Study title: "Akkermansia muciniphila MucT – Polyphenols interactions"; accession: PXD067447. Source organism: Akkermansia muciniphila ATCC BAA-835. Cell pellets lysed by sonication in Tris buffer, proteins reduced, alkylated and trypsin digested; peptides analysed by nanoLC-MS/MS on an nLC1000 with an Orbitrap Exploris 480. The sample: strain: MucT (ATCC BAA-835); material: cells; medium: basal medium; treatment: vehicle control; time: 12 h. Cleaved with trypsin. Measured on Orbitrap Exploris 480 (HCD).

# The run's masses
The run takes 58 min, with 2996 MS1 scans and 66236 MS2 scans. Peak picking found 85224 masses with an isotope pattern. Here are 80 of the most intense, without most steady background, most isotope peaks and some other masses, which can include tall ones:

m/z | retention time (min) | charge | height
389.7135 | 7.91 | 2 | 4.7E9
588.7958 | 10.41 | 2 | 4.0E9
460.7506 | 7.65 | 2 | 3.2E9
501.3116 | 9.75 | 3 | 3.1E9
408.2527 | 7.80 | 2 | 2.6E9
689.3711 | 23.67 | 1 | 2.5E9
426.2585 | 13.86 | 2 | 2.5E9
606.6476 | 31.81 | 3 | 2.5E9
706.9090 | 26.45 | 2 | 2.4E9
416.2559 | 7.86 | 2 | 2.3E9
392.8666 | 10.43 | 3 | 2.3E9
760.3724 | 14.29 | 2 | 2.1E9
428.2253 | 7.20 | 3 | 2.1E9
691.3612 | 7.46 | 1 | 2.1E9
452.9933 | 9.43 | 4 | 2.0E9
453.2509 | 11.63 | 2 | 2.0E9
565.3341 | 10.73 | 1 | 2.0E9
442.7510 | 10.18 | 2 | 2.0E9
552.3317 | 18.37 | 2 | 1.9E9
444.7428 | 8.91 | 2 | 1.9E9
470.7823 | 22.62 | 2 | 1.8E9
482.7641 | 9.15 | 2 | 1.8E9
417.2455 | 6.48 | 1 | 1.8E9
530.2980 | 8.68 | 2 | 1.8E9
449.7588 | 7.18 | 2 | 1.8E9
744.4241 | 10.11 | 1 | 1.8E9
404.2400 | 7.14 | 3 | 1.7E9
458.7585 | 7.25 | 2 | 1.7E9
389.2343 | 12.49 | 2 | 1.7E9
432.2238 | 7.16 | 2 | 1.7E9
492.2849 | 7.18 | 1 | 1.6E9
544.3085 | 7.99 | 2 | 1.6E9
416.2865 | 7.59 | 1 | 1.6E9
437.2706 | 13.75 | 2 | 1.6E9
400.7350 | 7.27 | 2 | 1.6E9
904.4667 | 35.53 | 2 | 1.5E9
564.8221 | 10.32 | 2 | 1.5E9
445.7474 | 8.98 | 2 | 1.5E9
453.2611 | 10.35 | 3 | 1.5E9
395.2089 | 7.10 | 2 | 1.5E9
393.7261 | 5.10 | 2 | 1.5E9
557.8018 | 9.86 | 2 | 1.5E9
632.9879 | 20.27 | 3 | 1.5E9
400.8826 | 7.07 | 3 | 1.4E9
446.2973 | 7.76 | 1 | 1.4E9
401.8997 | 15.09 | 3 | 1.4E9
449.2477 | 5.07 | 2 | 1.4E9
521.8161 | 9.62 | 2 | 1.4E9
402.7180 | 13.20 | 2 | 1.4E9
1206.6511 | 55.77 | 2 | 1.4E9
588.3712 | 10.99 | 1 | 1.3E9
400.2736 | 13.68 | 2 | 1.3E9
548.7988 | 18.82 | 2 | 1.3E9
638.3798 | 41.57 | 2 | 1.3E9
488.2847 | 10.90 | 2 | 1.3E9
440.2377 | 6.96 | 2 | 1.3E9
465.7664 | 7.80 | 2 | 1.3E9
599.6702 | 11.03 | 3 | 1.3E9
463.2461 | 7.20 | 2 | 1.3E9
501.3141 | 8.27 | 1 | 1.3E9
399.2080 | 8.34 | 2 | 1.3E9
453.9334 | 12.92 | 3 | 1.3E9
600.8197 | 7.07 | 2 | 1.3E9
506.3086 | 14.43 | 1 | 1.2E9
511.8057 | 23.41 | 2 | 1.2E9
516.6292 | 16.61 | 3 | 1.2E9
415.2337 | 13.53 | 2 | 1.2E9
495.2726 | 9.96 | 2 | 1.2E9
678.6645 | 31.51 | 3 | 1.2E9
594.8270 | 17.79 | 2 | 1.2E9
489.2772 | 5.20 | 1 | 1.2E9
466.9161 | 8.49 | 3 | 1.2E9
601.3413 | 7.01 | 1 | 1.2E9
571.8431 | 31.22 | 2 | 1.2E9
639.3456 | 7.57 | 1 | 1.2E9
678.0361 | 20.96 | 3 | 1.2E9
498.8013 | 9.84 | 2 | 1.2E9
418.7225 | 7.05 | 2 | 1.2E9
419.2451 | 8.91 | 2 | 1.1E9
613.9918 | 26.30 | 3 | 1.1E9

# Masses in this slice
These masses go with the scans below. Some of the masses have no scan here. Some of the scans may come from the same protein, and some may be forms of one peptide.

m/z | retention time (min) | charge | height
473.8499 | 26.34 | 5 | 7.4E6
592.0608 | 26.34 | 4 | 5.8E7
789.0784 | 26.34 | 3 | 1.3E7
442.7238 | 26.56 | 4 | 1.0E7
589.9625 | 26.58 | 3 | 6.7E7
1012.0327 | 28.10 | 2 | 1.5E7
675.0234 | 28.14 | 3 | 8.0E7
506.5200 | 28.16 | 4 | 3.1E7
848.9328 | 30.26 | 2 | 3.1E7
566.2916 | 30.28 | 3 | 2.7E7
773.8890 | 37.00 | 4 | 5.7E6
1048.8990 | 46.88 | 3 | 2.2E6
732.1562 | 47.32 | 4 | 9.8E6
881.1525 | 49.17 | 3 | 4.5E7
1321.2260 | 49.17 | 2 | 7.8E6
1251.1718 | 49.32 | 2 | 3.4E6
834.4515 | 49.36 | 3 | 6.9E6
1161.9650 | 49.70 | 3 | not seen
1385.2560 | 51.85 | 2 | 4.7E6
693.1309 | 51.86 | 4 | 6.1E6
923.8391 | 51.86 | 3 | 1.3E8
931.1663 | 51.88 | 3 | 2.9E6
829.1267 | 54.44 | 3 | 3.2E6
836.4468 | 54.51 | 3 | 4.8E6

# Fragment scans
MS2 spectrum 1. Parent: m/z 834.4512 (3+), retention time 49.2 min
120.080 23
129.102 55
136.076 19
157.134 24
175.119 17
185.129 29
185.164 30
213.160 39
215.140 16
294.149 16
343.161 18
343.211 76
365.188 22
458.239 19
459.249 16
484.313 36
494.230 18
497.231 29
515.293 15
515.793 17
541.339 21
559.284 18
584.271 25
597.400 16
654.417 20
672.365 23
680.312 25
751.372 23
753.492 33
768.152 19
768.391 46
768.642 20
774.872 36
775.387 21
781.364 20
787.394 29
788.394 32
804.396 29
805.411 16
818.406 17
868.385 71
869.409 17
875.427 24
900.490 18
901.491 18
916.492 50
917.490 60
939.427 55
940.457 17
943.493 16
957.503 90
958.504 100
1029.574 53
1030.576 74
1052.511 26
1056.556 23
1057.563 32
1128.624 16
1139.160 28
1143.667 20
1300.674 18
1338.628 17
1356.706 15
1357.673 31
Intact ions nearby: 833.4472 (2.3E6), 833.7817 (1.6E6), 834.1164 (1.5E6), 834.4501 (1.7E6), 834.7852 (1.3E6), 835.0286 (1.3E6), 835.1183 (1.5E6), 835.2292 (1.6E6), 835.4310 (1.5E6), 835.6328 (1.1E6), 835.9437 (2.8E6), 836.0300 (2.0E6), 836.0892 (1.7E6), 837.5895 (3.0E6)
Leading candidate: IVITGIGVISPLGNDLASTWEAM[Oxidation]K, 99%
Source protein: 3-oxoacyl-[acyl-carrier-protein] synthase 2 (Amuc_1327, B2UKM8)
Peak identities: 129.10 -> y1-H2O, 185.16 -> a2, 213.16 -> b2, 294.15 -> y2, 343.16 -> internal-NDL, 365.19 -> y3, 484.31 -> b5, 494.23 -> y4, 584.27 -> y10^2, 597.40 -> b6, 654.42 -> b7, 680.31 -> y5, 753.49 -> b8, 774.87 -> y14^2, 781.36 -> y6, 804.40 -> y7-CH4SO, 868.39 -> y7, 875.43 -> y8-CH4SO, 939.43 -> y8, 1052.51 -> y9

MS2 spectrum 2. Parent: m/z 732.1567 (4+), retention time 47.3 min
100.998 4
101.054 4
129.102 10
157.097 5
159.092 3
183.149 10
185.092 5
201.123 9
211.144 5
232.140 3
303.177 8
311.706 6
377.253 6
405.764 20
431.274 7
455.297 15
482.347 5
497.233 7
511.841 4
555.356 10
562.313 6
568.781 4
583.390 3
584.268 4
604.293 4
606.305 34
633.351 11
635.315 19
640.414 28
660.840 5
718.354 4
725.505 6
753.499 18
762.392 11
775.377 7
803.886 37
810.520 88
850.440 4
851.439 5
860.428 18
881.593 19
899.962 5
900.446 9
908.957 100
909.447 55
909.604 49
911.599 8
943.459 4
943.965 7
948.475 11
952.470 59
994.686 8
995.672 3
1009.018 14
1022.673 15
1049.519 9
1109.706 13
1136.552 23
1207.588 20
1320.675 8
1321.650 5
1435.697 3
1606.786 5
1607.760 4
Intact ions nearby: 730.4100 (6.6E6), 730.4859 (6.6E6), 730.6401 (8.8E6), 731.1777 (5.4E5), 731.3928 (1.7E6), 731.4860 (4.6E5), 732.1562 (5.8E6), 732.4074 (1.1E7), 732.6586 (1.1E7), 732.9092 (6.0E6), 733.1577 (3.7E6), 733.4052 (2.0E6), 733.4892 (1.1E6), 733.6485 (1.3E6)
Leading candidate: RIVITGIGVISPLGNDLASTWEAMKAGR, 99%
Source protein: 3-oxoacyl-[acyl-carrier-protein] synthase 2 (Amuc_1327, B2UKM8)
Peak identities: 129.10 -> internal-GV-CO, 157.10 -> internal-GV, 159.09 -> W immonium, 183.15 -> internal-PL-CO, 185.09 -> internal-SP, 201.12 -> internal-IS, 211.14 -> internal-PL, 232.14 -> y2, 303.18 -> y3, 311.71 -> b6-H2O^2, 377.25 -> b7^2, 405.76 -> b8^2, 431.27 -> y4, 455.30 -> b9^2, 482.35 -> b4, 497.23 -> internal-PLGND, 511.84 -> b10^2, 555.36 -> b11^2, 562.31 -> y5, 568.78 -> y10^2, 583.39 -> b5, 604.29 -> y11^2, 606.31 -> y17^3, 633.35 -> y6, 635.32 -> y18^3, 640.41 -> b6, 660.84 -> y12^2, 718.35 -> y13^2, 725.51 -> a7, 753.50 -> b7, 762.39 -> y7, 775.38 -> y14^2, 803.89 -> y15^2, 810.52 -> b8, 860.43 -> y16^2, 900.45 -> y17-NH3^2, 908.96 -> y17^2, 943.46 -> y18-H2O^2, 943.97 -> y18-NH3^2, 948.48 -> y8, 952.47 -> y18^2, 1009.02 -> y19^2, 1022.67 -> b10, 1049.52 -> y9, 1109.71 -> b11, 1136.55 -> y10, 1207.59 -> y11, 1320.68 -> y12, 1435.70 -> y13

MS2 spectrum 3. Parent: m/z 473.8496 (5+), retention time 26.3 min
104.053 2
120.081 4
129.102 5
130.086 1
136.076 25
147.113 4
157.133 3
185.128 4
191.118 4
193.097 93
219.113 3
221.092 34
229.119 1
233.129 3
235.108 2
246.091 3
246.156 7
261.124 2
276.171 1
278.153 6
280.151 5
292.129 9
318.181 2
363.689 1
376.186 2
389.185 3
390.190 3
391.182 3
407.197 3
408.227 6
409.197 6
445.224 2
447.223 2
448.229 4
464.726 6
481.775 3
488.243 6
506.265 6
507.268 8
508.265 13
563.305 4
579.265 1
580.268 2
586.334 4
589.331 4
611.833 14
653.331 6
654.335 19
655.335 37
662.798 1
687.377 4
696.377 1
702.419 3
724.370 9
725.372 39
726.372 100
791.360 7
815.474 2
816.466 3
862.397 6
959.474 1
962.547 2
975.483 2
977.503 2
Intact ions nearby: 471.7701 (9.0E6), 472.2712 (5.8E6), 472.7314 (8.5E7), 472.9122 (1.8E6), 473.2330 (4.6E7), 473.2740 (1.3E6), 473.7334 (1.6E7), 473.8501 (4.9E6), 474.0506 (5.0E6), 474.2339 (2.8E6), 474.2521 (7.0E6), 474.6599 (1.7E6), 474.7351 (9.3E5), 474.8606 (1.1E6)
Leading candidate: IAGEVKDFDPAPYFKTPKDAR, 90%
Source protein: 3-oxoacyl-[acyl-carrier-protein] synthase 2 (Amuc_1327, B2UKM8)
Peak identities: 120.08 -> F immonium, 136.08 -> Y immonium, 157.13 -> a2, 185.13 -> b2, 246.16 -> y2, 408.23 -> y10^3, 481.78 -> y8^2, 488.24 -> b9^2, 563.31 -> y9^2, 586.33 -> y5, 611.83 -> y10^2, 687.38 -> y6, 815.47 -> y7, 962.55 -> y8, 975.48 -> b9
Likely co-fragmented peptide: GYAFVEMK [z=2] - 147.11 -> y1, 221.09 -> b2, 278.15 -> y2, 292.13 -> b3, 407.20 -> y3, 506.27 -> y4, 653.33 -> y5, 724.37 -> y6

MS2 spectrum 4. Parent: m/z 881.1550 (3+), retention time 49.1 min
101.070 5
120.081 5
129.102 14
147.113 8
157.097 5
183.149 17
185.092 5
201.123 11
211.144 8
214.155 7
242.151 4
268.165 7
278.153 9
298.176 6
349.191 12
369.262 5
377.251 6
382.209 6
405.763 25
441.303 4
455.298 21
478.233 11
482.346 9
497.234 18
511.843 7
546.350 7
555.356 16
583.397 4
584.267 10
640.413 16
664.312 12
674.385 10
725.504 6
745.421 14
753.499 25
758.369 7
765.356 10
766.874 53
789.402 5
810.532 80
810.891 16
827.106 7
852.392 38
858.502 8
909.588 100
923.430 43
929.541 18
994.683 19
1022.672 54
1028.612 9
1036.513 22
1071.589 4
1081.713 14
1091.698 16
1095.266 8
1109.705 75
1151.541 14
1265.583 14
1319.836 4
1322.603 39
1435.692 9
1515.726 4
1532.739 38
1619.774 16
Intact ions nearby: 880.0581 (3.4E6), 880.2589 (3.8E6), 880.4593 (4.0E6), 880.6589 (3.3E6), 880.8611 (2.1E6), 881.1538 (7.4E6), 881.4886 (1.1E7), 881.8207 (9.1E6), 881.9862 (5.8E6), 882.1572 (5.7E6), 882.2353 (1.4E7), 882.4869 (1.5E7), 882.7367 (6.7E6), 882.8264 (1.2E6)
Compared with scan 2, the neutral mass is about 284.15 Da lighter. The peaks in common include scan 2's b7, b7^2, b8^2, b9^2, b10, b10^2, b11 and b11^2. Moved by the same mass: that scan's y5 to 278.15 (y2 here), y6 to 349.19 (y3 here), y7 to 478.23 (y4 here), y8 to 664.31 (y5 here), y9 to 765.36 (y6 here).
Leading candidate: RIVITGIGVISPLGNDLASTWEAMK, 99%
Source protein: 3-oxoacyl-[acyl-carrier-protein] synthase 2 (Amuc_1327, B2UKM8)
Peak identities: 129.10 -> y1-H2O, 147.11 -> y1, 157.10 -> internal-GV, 183.15 -> internal-PL-CO, 185.09 -> internal-SP, 201.12 -> internal-IS, 211.14 -> internal-PL, 268.17 -> internal-PLG, 278.15 -> y2, 298.18 -> internal-ISP, 349.19 -> y3, 369.26 -> b3, 377.25 -> b7^2, 382.21 -> internal-PLGN, 405.76 -> b8^2, 455.30 -> b9^2, 478.23 -> y4, 482.35 -> b4, 497.23 -> internal-PLGND, 511.84 -> b10^2, 546.35 -> b11-H2O^2, 555.36 -> b11^2, 583.40 -> b5, 640.41 -> b6, 664.31 -> y5, 725.50 -> a7, 753.50 -> b7, 758.37 -> y14-NH3^2, 765.36 -> y6, 766.87 -> y14^2, 852.39 -> y7, 909.59 -> b9, 923.43 -> y8, 994.68 -> a10, 1022.67 -> b10, 1036.51 -> y9, 1081.71 -> a11, 1091.70 -> b11-H2O, 1109.71 -> b11, 1151.54 -> y10, 1265.58 -> y11, 1319.84 -> b13, 1322.60 -> y12, 1435.69 -> y13, 1515.73 -> y14-NH3, 1532.74 -> y14, 1619.77 -> y15
Likely co-fragmented peptide: QLAELEQQKEREALKEQFGQLVALAAAQVTGK [z=4] - 242.15 -> b2, 674.39 -> y7, 745.42 -> y8, 858.50 -> y9, 929.54 -> y10, 1028.61 -> y11

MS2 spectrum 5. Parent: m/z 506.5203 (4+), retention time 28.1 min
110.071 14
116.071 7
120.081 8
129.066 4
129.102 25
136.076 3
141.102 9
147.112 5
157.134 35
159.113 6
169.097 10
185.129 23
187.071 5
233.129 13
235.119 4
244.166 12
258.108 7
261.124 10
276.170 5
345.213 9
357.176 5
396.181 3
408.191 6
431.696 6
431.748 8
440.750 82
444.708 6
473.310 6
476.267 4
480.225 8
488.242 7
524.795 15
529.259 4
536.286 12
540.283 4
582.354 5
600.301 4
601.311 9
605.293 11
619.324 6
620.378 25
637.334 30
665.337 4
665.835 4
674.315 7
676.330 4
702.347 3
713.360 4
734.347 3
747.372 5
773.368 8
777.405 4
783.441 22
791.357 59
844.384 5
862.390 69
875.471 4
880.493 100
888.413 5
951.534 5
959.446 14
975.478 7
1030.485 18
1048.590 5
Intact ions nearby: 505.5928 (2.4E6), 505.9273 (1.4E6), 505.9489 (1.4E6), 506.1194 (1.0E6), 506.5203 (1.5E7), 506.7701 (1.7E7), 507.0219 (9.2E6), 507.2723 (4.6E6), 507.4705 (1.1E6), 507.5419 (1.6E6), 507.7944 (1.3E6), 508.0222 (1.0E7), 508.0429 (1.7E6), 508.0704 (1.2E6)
Compared with scan 3, this peptide measures about 342.16 Da lighter. The peaks in common include scan 3's b2, b9 and b9^2. Moved by the same mass, divided by the ion's charge: scan 3's y6 to 345.21 (y3 here), y7 to 473.31 (y4 here), y8 to 620.38 (y5 here), y10^2 to 440.75 (y7^2 here).
Leading candidate: IAGEVKDFDPAPYFKTPK, 99%
Source protein: 3-oxoacyl-[acyl-carrier-protein] synthase 2 (Amuc_1327, B2UKM8)
Peak identities: 120.08 -> F immonium, 129.07 -> internal-AG, 129.10 -> y1-H2O, 136.08 -> Y immonium, 141.10 -> internal-PA-CO, 147.11 -> y1, 157.13 -> a2, 169.10 -> internal-PA, 185.13 -> b2, 187.07 -> internal-GE, 233.13 -> internal-PY-CO, 244.17 -> y2, 258.11 -> internal-AGE, 261.12 -> internal-PY, 276.17 -> internal-FK, 345.21 -> y3, 357.18 -> internal-AGEV, 408.19 -> internal-PYF, 431.75 -> y7-H2O^2, 440.75 -> y7^2, 473.31 -> y4, 476.27 -> y8^2, 488.24 -> b9^2, 524.80 -> y9^2, 536.29 -> internal-PYFK, 540.28 -> internal-YFKT, 620.38 -> y5, 637.33 -> y17^3, 702.35 -> b13^2, 713.36 -> y12^2, 777.41 -> y13^2, 783.44 -> y6, 880.49 -> y7, 951.53 -> y8, 975.48 -> b9, 1048.59 -> y9

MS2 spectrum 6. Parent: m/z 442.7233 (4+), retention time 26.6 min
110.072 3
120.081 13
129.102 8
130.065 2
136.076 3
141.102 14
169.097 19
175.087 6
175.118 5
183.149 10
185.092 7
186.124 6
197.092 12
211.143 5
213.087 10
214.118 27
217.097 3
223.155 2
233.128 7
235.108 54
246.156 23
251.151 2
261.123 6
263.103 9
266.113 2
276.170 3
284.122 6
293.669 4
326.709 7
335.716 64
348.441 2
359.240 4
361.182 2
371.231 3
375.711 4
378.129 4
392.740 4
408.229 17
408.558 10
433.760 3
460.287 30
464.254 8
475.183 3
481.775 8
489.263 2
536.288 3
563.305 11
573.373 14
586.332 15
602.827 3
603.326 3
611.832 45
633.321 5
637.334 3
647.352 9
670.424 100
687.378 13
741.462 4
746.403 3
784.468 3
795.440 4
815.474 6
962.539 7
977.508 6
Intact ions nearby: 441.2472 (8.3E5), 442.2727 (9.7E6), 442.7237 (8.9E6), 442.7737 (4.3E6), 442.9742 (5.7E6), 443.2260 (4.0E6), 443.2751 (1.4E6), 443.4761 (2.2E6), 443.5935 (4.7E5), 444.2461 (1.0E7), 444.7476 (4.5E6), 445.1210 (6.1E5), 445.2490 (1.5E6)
Against scan 3, this peptide measures about 597.35 Da lighter. Recurring here: that scan's y2, y5, y6, y7, y8, y8^2, y9^2 and y10^2. Shifted by that mass: scan 3's b9 to 378.13 (b3 here).
Leading candidate: DFDPAPYFKTPKDAR, 99%
Source protein: 3-oxoacyl-[acyl-carrier-protein] synthase 2 (Amuc_1327, B2UKM8)
Peak identities: 120.08 -> F immonium, 136.08 -> Y immonium, 175.12 -> y1, 235.11 -> a2, 246.16 -> y2, 263.10 -> b2, 284.12 -> internal-DPA, 293.67 -> y5^2, 348.44 -> y12^4, 361.18 -> y3, 378.13 -> b3, 464.25 -> y12^3, 475.18 -> b4, 481.78 -> y8^2, 536.29 -> internal-PYFK, 563.31 -> y9^2, 586.33 -> y5, 602.83 -> y10-H2O^2, 603.33 -> y10-H2O^2 M+1, 611.83 -> y10^2, 637.33 -> internal-PYFKT, 647.35 -> y11^2, 687.38 -> y6, 815.47 -> y7, 962.54 -> y8
Likely co-fragmented peptide: VNPLTALR [z=2] - 214.12 -> b2, 359.24 -> y3, 460.29 -> y4, 573.37 -> y5, 670.42 -> y6, 784.47 -> y7

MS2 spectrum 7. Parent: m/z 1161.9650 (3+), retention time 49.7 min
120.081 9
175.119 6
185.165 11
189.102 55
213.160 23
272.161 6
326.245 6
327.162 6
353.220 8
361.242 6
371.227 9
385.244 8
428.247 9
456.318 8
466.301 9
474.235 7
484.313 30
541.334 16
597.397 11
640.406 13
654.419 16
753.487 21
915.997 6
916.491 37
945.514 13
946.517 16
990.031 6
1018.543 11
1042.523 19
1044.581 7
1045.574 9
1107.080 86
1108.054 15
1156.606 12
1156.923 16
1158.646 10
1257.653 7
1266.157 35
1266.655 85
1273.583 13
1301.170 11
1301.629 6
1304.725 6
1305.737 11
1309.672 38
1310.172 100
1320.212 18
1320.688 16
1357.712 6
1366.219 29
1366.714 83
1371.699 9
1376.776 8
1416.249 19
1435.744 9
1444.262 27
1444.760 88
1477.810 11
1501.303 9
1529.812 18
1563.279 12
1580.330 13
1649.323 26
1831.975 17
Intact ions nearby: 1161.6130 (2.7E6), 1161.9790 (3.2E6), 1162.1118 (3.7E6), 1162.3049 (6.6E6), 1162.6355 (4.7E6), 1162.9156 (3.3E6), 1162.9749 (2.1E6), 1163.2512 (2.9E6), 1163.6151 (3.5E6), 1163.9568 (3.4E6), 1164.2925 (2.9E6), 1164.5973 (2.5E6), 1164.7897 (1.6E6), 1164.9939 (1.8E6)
Against scan 1, the neutral mass is about 982.54 Da heavier. Recurring here: scan 1's b2, b5, b6, b7 and b8. Moved by the same mass, divided by the ion's charge: scan 1's y14^2 to 1266.16 (y24^2 here).
Leading candidate: IVITGIGVISPLGNDLASTWEAMKAGRSGIDTIK, 90%
Source protein: 3-oxoacyl-[acyl-carrier-protein] synthase 2 (Amuc_1327, B2UKM8)
Peak identities: 185.17 -> a2, 213.16 -> b2, 272.16 -> internal-ITG, 326.25 -> b3, 361.24 -> y3, 371.23 -> internal-VITG, 385.24 -> internal-ITGI, 456.32 -> a5, 466.30 -> b5-H2O, 484.31 -> b5, 597.40 -> b6, 654.42 -> b7, 753.49 -> b8, 946.52 -> y9, 1257.65 -> y24-NH3^2, 1266.16 -> y24^2, 1266.66 -> y24^2 M+1, 1301.17 -> y25-NH3^2, 1309.67 -> y25^2, 1310.17 -> y25^2 M+1, 1357.71 -> y26-NH3^2, 1366.22 -> y26^2, 1366.71 -> y26^2 M+1, 1435.74 -> y28-NH3^2, 1444.26 -> y28^2, 1444.76 -> y28^2 M+1

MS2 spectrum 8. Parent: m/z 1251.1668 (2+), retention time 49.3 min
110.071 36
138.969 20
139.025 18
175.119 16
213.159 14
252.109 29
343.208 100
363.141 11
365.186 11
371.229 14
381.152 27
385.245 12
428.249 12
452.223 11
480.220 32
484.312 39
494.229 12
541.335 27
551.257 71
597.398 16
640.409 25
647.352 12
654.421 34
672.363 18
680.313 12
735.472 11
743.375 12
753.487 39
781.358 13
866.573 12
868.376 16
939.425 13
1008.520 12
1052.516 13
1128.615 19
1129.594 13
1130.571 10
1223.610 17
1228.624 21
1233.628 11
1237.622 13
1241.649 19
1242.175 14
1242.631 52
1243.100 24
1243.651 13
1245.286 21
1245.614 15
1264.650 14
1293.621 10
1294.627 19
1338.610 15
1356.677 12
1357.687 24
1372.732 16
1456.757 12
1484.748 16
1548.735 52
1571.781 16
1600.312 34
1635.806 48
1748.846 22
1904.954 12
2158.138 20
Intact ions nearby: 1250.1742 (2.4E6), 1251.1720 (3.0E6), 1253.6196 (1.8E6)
The same neutral mass as scan 1, in a different charge state and at about the same time. Recurring here: scan 1's b8, y3, y4, y5, y6, y7, y8 and y9.
Leading candidate: IVITGIGVISPLGNDLASTWEAM[Oxidation]K, 99%
Source protein: 3-oxoacyl-[acyl-carrier-protein] synthase 2 (Amuc_1327, B2UKM8)
Peak identities: 213.16 -> b2, 365.19 -> y3, 371.23 -> internal-VITG, 385.25 -> internal-ITGI, 484.31 -> b5, 494.23 -> y4, 597.40 -> b6, 654.42 -> b7, 680.31 -> y5, 735.47 -> b8-H2O, 753.49 -> b8, 781.36 -> y6, 866.57 -> b9, 868.38 -> y7, 939.43 -> y8, 1052.52 -> y9, 1242.18 -> p-H2O^2, 1338.61 -> y12, 1484.75 -> y14-CH4SO, 1548.74 -> y14, 1571.78 -> y15-CH4SO, 1748.85 -> y16, 1904.95 -> y18
Likely co-fragmented peptide: HNEVAPGQFEIAPIFESQNLAVDHNMLVMEVLR [z=3] - 175.12 -> y1, 252.11 -> b2, 381.15 -> b3, 480.22 -> b4, 551.26 -> b5, 647.35 -> y5, 1241.65 -> y10, 1293.62 -> b12, 1356.68 -> y11

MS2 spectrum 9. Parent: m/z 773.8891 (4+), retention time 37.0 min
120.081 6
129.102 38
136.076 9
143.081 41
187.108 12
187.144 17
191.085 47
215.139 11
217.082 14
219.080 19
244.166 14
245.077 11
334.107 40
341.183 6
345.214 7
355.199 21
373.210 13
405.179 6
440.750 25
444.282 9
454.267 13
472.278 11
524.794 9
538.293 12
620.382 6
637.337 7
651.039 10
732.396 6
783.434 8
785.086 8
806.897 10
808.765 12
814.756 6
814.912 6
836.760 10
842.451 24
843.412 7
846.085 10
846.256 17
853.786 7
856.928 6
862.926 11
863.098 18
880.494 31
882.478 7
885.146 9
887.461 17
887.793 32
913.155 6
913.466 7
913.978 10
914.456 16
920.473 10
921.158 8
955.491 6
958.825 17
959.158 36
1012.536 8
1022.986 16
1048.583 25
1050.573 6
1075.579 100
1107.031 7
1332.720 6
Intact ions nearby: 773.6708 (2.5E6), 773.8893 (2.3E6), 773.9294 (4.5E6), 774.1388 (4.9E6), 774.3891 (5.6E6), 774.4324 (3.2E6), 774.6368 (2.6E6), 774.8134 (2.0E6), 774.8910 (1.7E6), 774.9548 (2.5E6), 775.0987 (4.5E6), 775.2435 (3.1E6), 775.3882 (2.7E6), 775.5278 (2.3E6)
Compared with scan 5, this peptide measures about 1069.48 Da heavier. Recurring here: scan 5's y3, y5, y6, y7, y7^2, y9, y9^2 and y17^3. Shifted by that mass, divided by the ion's charge: that scan's b9^2 to 1022.99 (b19^2 here).
Leading candidate: SMDVTGYSTKIAGEVKDFDPAPYFKTPK, 90%
Source protein: 3-oxoacyl-[acyl-carrier-protein] synthase 2 (Amuc_1327, B2UKM8)
Peak identities: 120.08 -> F immonium, 129.10 -> y1-H2O, 136.08 -> Y immonium, 191.09 -> a2, 219.08 -> b2, 244.17 -> y2, 334.11 -> b3, 345.21 -> y3, 440.75 -> y7^2, 524.79 -> y9^2, 620.38 -> y5, 637.34 -> y17^3, 783.43 -> y6, 853.79 -> y23^3, 880.49 -> y7, 887.46 -> y24^3, 887.79 -> y24^3 M+1, 920.47 -> y25^3, 955.49 -> y17^2, 958.83 -> y26^3, 959.16 -> y26^3 M+1, 1022.99 -> b19^2, 1048.58 -> y9, 1107.03 -> b21^2

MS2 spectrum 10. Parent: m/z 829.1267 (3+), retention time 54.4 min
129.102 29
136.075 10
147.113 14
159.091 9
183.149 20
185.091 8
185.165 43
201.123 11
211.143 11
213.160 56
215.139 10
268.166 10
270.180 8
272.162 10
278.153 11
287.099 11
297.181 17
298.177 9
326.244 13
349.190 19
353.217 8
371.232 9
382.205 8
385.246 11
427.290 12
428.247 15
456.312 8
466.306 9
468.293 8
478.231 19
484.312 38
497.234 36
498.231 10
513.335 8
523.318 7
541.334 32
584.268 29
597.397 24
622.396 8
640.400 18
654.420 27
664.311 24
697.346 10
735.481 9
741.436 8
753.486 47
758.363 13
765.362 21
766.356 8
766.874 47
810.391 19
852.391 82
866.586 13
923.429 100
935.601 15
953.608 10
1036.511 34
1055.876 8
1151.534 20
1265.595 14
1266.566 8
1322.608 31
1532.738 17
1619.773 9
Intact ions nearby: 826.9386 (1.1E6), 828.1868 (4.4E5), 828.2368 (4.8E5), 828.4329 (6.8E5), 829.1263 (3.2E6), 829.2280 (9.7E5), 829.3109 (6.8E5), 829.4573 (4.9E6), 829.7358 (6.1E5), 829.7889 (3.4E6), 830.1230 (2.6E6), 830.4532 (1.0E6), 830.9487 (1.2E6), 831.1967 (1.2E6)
Against scan 8, the neutral mass is about 15.96 Da lighter. The peaks in common include that scan's b2, b5, b6, b7 and b8.
Leading candidate: IVITGIGVISPLGNDLASTWEAMK, 90%
Source protein: 3-oxoacyl-[acyl-carrier-protein] synthase 2 (Amuc_1327, B2UKM8)
Peak identities: 129.10 -> y1-H2O, 147.11 -> y1, 159.09 -> W immonium, 183.15 -> internal-PL-CO, 185.09 -> internal-SP, 185.17 -> a2, 201.12 -> internal-IS, 211.14 -> internal-PL, 213.16 -> b2, 215.14 -> internal-IT, 268.17 -> internal-PLG, 270.18 -> internal-IGV, 272.16 -> internal-ITG, 278.15 -> y2, 287.10 -> internal-GND, 298.18 -> internal-ISP, 326.24 -> b3, 349.19 -> y3, 371.23 -> internal-VITG, 382.21 -> internal-PLGN, 385.25 -> internal-ITGI, 427.29 -> b4, 466.31 -> b5-H2O, 478.23 -> y4, 484.31 -> b5, 497.23 -> internal-PLGND, 597.40 -> b6, 654.42 -> b7, 664.31 -> y5, 735.48 -> b8-H2O, 753.49 -> b8, 758.36 -> y14-NH3^2, 765.36 -> y6, 766.87 -> y14^2, 810.39 -> y15^2, 852.39 -> y7, 923.43 -> y8, 935.60 -> b10-H2O, 953.61 -> b10, 1036.51 -> y9, 1151.53 -> y10, 1265.60 -> y11, 1322.61 -> y12, 1532.74 -> y14, 1619.77 -> y15

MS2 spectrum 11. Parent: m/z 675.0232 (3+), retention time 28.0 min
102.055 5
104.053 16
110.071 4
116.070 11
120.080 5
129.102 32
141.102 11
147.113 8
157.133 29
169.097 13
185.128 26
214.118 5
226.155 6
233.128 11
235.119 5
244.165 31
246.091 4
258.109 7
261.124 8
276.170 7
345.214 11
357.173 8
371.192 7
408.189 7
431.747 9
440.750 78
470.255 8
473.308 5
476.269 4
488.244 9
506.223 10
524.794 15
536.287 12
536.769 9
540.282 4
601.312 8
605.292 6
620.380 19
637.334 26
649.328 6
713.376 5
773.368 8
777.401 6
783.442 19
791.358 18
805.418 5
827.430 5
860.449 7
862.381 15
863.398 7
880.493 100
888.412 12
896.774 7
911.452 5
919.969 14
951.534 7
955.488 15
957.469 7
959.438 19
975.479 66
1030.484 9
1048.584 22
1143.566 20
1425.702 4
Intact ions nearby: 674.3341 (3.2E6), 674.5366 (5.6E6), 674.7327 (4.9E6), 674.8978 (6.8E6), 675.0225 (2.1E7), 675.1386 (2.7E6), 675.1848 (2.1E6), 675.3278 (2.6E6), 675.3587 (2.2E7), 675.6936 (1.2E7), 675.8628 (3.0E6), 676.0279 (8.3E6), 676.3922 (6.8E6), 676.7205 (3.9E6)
The same neutral mass as scan 5, at another charge and at about the same time. The peaks in common include that scan's y6, y7, y7^2, y8, y8^2, y9, y9^2 and y13^2.
Leading candidate: IAGEVKDFDPAPYFKTPK, 99%
Source protein: 3-oxoacyl-[acyl-carrier-protein] synthase 2 (Amuc_1327, B2UKM8)
Peak identities: 102.06 -> E immonium, 120.08 -> F immonium, 129.10 -> y1-H2O, 141.10 -> internal-PA-CO, 147.11 -> y1, 157.13 -> a2, 169.10 -> internal-PA, 185.13 -> b2, 226.16 -> y2-H2O, 233.13 -> internal-PY-CO, 244.17 -> y2, 258.11 -> internal-AGE, 261.12 -> internal-PY, 276.17 -> internal-FK, 345.21 -> y3, 371.19 -> b4, 408.19 -> internal-PYF, 431.75 -> y7-H2O^2, 440.75 -> y7^2, 470.26 -> b5, 473.31 -> y4, 476.27 -> y8^2, 488.24 -> b9^2, 506.22 -> internal-KDFD, 524.79 -> y9^2, 536.29 -> internal-PYFK, 536.77 -> b10^2, 540.28 -> internal-YFKT, 620.38 -> y5, 637.33 -> internal-PYFKT, 713.38 -> b7, 777.40 -> y13^2, 783.44 -> y6, 860.45 -> b8, 880.49 -> y7, 911.45 -> y16-NH3^2, 919.97 -> y16^2, 951.53 -> y8, 955.49 -> y17^2, 957.47 -> b9-H2O, 975.48 -> b9, 1048.58 -> y9, 1143.57 -> b11, 1425.70 -> y12

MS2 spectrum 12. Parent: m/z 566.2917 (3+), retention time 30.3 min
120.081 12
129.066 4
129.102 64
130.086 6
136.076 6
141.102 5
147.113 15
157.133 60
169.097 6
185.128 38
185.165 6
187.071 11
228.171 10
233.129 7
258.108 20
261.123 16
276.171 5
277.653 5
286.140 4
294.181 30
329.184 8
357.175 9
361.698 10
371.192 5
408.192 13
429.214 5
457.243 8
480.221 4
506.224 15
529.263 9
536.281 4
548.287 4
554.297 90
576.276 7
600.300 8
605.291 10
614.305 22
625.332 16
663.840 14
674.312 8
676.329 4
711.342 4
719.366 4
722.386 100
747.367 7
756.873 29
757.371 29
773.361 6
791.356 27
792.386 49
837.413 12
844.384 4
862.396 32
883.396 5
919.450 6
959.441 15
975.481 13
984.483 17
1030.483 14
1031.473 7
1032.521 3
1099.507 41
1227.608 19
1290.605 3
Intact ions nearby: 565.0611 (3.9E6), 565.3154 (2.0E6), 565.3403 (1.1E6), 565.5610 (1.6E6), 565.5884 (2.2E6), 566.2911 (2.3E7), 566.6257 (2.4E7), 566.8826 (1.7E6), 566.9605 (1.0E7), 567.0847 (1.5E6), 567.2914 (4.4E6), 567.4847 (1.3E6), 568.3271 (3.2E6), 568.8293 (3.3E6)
Against scan 11, the neutral mass is about 326.19 Da lighter. Recurring here: that scan's b2, b4, b9 and y1. Shifted by that mass, divided by the ion's charge: scan 11's y5 to 294.18 (y2 here), y6 to 457.24 (y3 here), y7 to 554.30 (y4 here), y7^2 to 277.65 (y4^2 here), y8 to 625.33 (y5 here).
Leading candidate: IAGEVKDFDPAPYFK, 99%
Source protein: 3-oxoacyl-[acyl-carrier-protein] synthase 2 (Amuc_1327, B2UKM8)
Peak identities: 120.08 -> F immonium, 129.07 -> internal-AG, 129.10 -> y1-H2O, 130.09 -> y1-NH3, 136.08 -> Y immonium, 141.10 -> internal-PA-CO, 147.11 -> y1, 157.13 -> a2, 169.10 -> internal-PA, 185.13 -> b2, 187.07 -> internal-GE, 228.17 -> internal-VK, 233.13 -> internal-PY-CO, 258.11 -> internal-AGE, 261.12 -> internal-PY, 276.17 -> y2-H2O, 277.65 -> y4^2, 286.14 -> internal-GEV, 294.18 -> y2, 357.18 -> internal-AGEV, 361.70 -> y6^2, 371.19 -> b4, 408.19 -> internal-PYF, 429.21 -> internal-PAPY, 457.24 -> y3, 506.22 -> internal-KDFD, 554.30 -> y4, 614.31 -> y10^2, 625.33 -> y5, 663.84 -> y11^2, 722.39 -> y6, 756.87 -> y13^2, 757.37 -> y13^2 M+1, 792.39 -> y14^2, 837.41 -> y7, 975.48 -> b9, 984.48 -> y8, 1099.51 -> y9, 1227.61 -> y10

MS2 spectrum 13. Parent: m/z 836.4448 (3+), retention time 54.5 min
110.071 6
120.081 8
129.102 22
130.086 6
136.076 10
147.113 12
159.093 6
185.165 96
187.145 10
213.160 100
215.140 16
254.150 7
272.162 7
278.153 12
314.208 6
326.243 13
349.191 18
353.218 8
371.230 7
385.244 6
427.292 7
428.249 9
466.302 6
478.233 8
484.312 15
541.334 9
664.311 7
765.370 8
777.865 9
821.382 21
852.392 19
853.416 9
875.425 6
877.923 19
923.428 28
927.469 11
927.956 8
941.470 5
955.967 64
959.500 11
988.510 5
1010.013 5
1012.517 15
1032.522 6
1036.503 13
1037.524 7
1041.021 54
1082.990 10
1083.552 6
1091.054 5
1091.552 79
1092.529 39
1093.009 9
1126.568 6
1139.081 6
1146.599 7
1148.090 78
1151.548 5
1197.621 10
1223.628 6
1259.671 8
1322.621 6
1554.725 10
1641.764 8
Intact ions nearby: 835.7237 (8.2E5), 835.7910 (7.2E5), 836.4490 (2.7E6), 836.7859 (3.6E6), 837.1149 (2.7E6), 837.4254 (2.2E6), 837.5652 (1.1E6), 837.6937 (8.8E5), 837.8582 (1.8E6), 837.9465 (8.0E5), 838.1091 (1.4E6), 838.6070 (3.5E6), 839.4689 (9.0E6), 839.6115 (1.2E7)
Leading candidate: not identified

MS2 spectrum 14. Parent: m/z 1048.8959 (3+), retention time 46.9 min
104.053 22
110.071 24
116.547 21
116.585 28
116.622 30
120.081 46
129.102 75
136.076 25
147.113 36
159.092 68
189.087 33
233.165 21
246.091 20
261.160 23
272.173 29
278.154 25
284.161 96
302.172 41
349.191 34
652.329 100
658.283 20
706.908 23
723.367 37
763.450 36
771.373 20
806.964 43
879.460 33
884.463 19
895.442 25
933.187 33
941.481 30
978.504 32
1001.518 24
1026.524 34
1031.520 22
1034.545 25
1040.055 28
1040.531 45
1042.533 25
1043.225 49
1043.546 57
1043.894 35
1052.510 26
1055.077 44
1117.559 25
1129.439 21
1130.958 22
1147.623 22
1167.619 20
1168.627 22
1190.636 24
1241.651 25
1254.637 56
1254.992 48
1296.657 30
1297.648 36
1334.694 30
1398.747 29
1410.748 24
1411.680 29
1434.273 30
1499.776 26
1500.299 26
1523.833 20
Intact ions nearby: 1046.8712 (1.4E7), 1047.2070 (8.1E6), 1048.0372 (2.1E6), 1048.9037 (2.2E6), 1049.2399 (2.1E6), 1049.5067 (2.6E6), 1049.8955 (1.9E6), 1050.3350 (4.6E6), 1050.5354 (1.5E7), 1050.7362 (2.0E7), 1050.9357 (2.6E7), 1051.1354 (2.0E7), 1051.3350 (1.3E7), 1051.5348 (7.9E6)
Compared with scan 4, the neutral mass is about 503.22 Da heavier. The peaks in common include that scan's y1, y2 and y3. Shifted by that mass, divided by the ion's charge: scan 4's b9^2 to 706.91 (b13^2 here), b10^2 to 763.45 (b14^2 here), b11^2 to 806.96 (b15^2 here).
Leading candidate: MTDRRIVITGIGVISPLGNDLASTWEAMK, 90%
Source protein: 3-oxoacyl-[acyl-carrier-protein] synthase 2 (Amuc_1327, B2UKM8)
Peak identities: 104.05 -> M immonium, 129.10 -> y1-H2O, 147.11 -> y1, 159.09 -> W immonium, 278.15 -> y2, 349.19 -> y3, 706.91 -> b13^2, 763.45 -> b14^2, 806.96 -> b15^2, 933.19 -> y26^3, 1001.52 -> y19^2, 1043.23 -> p-NH3^3, 1055.08 -> b20^2, 1398.75 -> b26^2, 1434.27 -> b27^2, 1499.78 -> b28^2

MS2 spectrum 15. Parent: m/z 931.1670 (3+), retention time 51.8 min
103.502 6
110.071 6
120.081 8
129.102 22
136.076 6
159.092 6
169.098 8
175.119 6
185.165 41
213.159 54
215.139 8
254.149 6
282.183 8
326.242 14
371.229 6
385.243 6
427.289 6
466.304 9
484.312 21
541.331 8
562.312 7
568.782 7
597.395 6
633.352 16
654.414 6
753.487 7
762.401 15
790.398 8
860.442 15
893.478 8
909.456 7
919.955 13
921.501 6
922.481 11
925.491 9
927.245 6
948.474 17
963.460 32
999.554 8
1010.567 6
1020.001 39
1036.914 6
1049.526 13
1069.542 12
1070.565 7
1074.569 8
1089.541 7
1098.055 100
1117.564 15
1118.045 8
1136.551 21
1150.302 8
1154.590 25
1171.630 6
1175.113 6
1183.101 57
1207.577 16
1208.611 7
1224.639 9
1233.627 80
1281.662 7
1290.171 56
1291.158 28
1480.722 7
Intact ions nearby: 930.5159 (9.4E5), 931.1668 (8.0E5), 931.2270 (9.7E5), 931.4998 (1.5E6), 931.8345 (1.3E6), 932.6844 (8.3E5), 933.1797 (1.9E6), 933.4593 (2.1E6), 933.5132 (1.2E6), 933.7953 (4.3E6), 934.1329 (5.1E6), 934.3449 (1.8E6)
Compared with scan 2, this peptide measures about 134.12 Da lighter. Shared peaks include scan 2's y5, y6, y7, y8, y9, y10, y10^2 and y11.
Leading candidate: IVITGIGVISPLGNDLASTWEAMKAGR, carrying a sodium ion in place of a proton (+21.982 Da) at an undetermined site, 90%
Source protein: 3-oxoacyl-[acyl-carrier-protein] synthase 2 (Amuc_1327, B2UKM8)
Peak identities: 159.09 -> W immonium, 175.12 -> y1, 185.17 -> a2, 213.16 -> b2, 215.14 -> internal-IT, 326.24 -> b3, 371.23 -> internal-VITG, 385.24 -> internal-ITGI, 427.29 -> b4, 466.30 -> b5-H2O, 484.31 -> b5, 562.31 -> y5, 568.78 -> y10^2, 597.40 -> b6, 633.35 -> y6, 654.41 -> b7, 753.49 -> b8, 762.40 -> y7, 860.44 -> y25^3, 919.96 -> y17^2, 925.49 -> p-NH3^3, 948.47 -> y8, 963.46 -> y18^2, 1020.00 -> y19^2, 1049.53 -> y9, 1069.54 -> y20^2, 1089.54 -> y21-NH3^2, 1098.06 -> y21^2, 1136.55 -> y10, 1154.59 -> y22^2, 1183.10 -> y23^2, 1207.58 -> y11, 1224.64 -> y24-H2O^2, 1233.63 -> y24^2, 1281.66 -> y25-NH3^2, 1290.17 -> y25^2

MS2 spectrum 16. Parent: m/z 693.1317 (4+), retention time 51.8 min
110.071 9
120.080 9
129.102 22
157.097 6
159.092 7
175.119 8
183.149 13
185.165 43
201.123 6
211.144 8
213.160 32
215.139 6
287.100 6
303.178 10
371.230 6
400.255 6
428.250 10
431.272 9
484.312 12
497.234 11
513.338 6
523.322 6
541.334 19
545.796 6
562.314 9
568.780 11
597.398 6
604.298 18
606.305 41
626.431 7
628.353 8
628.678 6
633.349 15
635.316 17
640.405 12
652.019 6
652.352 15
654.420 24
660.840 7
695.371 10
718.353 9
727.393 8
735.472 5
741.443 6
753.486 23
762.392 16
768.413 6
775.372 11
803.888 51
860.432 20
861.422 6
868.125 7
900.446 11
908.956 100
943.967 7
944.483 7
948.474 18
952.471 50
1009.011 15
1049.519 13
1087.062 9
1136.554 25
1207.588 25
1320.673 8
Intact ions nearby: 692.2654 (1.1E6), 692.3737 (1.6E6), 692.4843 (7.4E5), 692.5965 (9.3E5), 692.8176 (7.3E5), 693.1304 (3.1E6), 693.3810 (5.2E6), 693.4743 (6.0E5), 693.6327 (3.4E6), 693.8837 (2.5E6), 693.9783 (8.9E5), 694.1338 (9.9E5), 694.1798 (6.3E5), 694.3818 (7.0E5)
Compared with scan 15, the neutral mass is about 21.98 Da lighter. The peaks in common include that scan's y5, y6, y7, y8, y9, y10, y10^2 and y11. Moved by the same mass, divided by the ion's charge: scan 15's y17^2 to 908.96, y18^2 to 952.47, y19^2 to 1009.01, y21^2 to 1087.06.
Leading candidate: IVITGIGVISPLGNDLASTWEAMKAGR, 99%
Source protein: 3-oxoacyl-[acyl-carrier-protein] synthase 2 (Amuc_1327, B2UKM8)
Peak identities: 129.10 -> internal-GV-CO, 157.10 -> internal-GV, 159.09 -> W immonium, 175.12 -> y1, 183.15 -> internal-PL-CO, 185.17 -> a2, 201.12 -> internal-IS, 211.14 -> internal-PL, 213.16 -> b2, 215.14 -> internal-IT, 287.10 -> internal-GND, 303.18 -> y3, 371.23 -> internal-VITG, 431.27 -> y4, 484.31 -> b5, 497.23 -> internal-PLGND, 562.31 -> y5, 568.78 -> y10^2, 597.40 -> b6, 604.30 -> y11^2, 606.31 -> y17^3, 633.35 -> y6, 635.32 -> y18^3, 654.42 -> b7, 660.84 -> y12^2, 718.35 -> y13^2, 735.47 -> b8-H2O, 753.49 -> b8, 762.39 -> y7, 775.37 -> y14^2, 803.89 -> y15^2, 860.43 -> y16^2, 900.45 -> y17-NH3^2, 908.96 -> y17^2, 948.47 -> y8, 952.47 -> y18^2, 1009.01 -> y19^2, 1049.52 -> y9, 1087.06 -> y21^2, 1136.55 -> y10, 1207.59 -> y11, 1320.67 -> y12

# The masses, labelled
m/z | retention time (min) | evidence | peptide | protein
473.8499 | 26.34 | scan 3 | IAGEVKDFDPAPYFKTPKDAR | 3-oxoacyl-[acyl-carrier-protein] synthase 2 (B2UKM8)
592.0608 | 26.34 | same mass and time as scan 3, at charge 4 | IAGEVKDFDPAPYFKTPKDAR | 3-oxoacyl-[acyl-carrier-protein] synthase 2 (B2UKM8)
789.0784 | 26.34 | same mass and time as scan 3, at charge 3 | IAGEVKDFDPAPYFKTPKDAR | 3-oxoacyl-[acyl-carrier-protein] synthase 2 (B2UKM8)
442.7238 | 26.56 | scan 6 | DFDPAPYFKTPKDAR | 3-oxoacyl-[acyl-carrier-protein] synthase 2 (B2UKM8)
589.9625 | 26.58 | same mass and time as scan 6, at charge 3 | DFDPAPYFKTPKDAR | 3-oxoacyl-[acyl-carrier-protein] synthase 2 (B2UKM8)
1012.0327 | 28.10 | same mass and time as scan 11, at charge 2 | IAGEVKDFDPAPYFKTPK | 3-oxoacyl-[acyl-carrier-protein] synthase 2 (B2UKM8)
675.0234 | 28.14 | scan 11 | IAGEVKDFDPAPYFKTPK | 3-oxoacyl-[acyl-carrier-protein] synthase 2 (B2UKM8)
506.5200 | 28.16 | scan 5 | IAGEVKDFDPAPYFKTPK | 3-oxoacyl-[acyl-carrier-protein] synthase 2 (B2UKM8)
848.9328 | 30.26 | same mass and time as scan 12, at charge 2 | IAGEVKDFDPAPYFK | 3-oxoacyl-[acyl-carrier-protein] synthase 2 (B2UKM8)
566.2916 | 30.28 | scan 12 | IAGEVKDFDPAPYFK | 3-oxoacyl-[acyl-carrier-protein] synthase 2 (B2UKM8)
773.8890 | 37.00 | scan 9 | SMDVTGYSTKIAGEVKDFDPAPYFKTPK | 3-oxoacyl-[acyl-carrier-protein] synthase 2 (B2UKM8)
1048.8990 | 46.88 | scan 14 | MTDRRIVITGIGVISPLGNDLASTWEAMK | 3-oxoacyl-[acyl-carrier-protein] synthase 2 (B2UKM8)
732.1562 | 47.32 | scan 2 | RIVITGIGVISPLGNDLASTWEAMKAGR | 3-oxoacyl-[acyl-carrier-protein] synthase 2 (B2UKM8)
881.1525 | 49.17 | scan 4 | RIVITGIGVISPLGNDLASTWEAMK | 3-oxoacyl-[acyl-carrier-protein] synthase 2 (B2UKM8)
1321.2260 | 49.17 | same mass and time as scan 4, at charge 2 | RIVITGIGVISPLGNDLASTWEAMK | 3-oxoacyl-[acyl-carrier-protein] synthase 2 (B2UKM8)
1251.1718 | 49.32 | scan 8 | IVITGIGVISPLGNDLASTWEAM[Oxidation]K | 3-oxoacyl-[acyl-carrier-protein] synthase 2 (B2UKM8)
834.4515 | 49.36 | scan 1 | IVITGIGVISPLGNDLASTWEAM[Oxidation]K | 3-oxoacyl-[acyl-carrier-protein] synthase 2 (B2UKM8)
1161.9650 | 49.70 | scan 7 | IVITGIGVISPLGNDLASTWEAMKAGRSGIDTIK | 3-oxoacyl-[acyl-carrier-protein] synthase 2 (B2UKM8)
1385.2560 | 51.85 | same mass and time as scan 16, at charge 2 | IVITGIGVISPLGNDLASTWEAMKAGR | 3-oxoacyl-[acyl-carrier-protein] synthase 2 (B2UKM8)
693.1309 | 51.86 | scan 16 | IVITGIGVISPLGNDLASTWEAMKAGR | 3-oxoacyl-[acyl-carrier-protein] synthase 2 (B2UKM8)
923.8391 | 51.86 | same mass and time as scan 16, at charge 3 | IVITGIGVISPLGNDLASTWEAMKAGR | 3-oxoacyl-[acyl-carrier-protein] synthase 2 (B2UKM8)
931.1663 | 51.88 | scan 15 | IVITGIGVISPLGNDLASTWEAMKAGR and a sodium ion in place of a proton (+21.982 Da), position not fixed by the fragments | 3-oxoacyl-[acyl-carrier-protein] synthase 2 (B2UKM8)
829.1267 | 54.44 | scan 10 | IVITGIGVISPLGNDLASTWEAMK | 3-oxoacyl-[acyl-carrier-protein] synthase 2 (B2UKM8)
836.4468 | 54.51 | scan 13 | unknown | -

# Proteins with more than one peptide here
- Scans 1, 2, 3, 4, 5, 6, 7, 8, 9, 10, 11, 12, 14, 15 and 16: 11 peptides of 3-oxoacyl-[acyl-carrier-protein] synthase 2 (Amuc_1327, B2UKM8). These scans cover residues 1-70 of its 415 residues.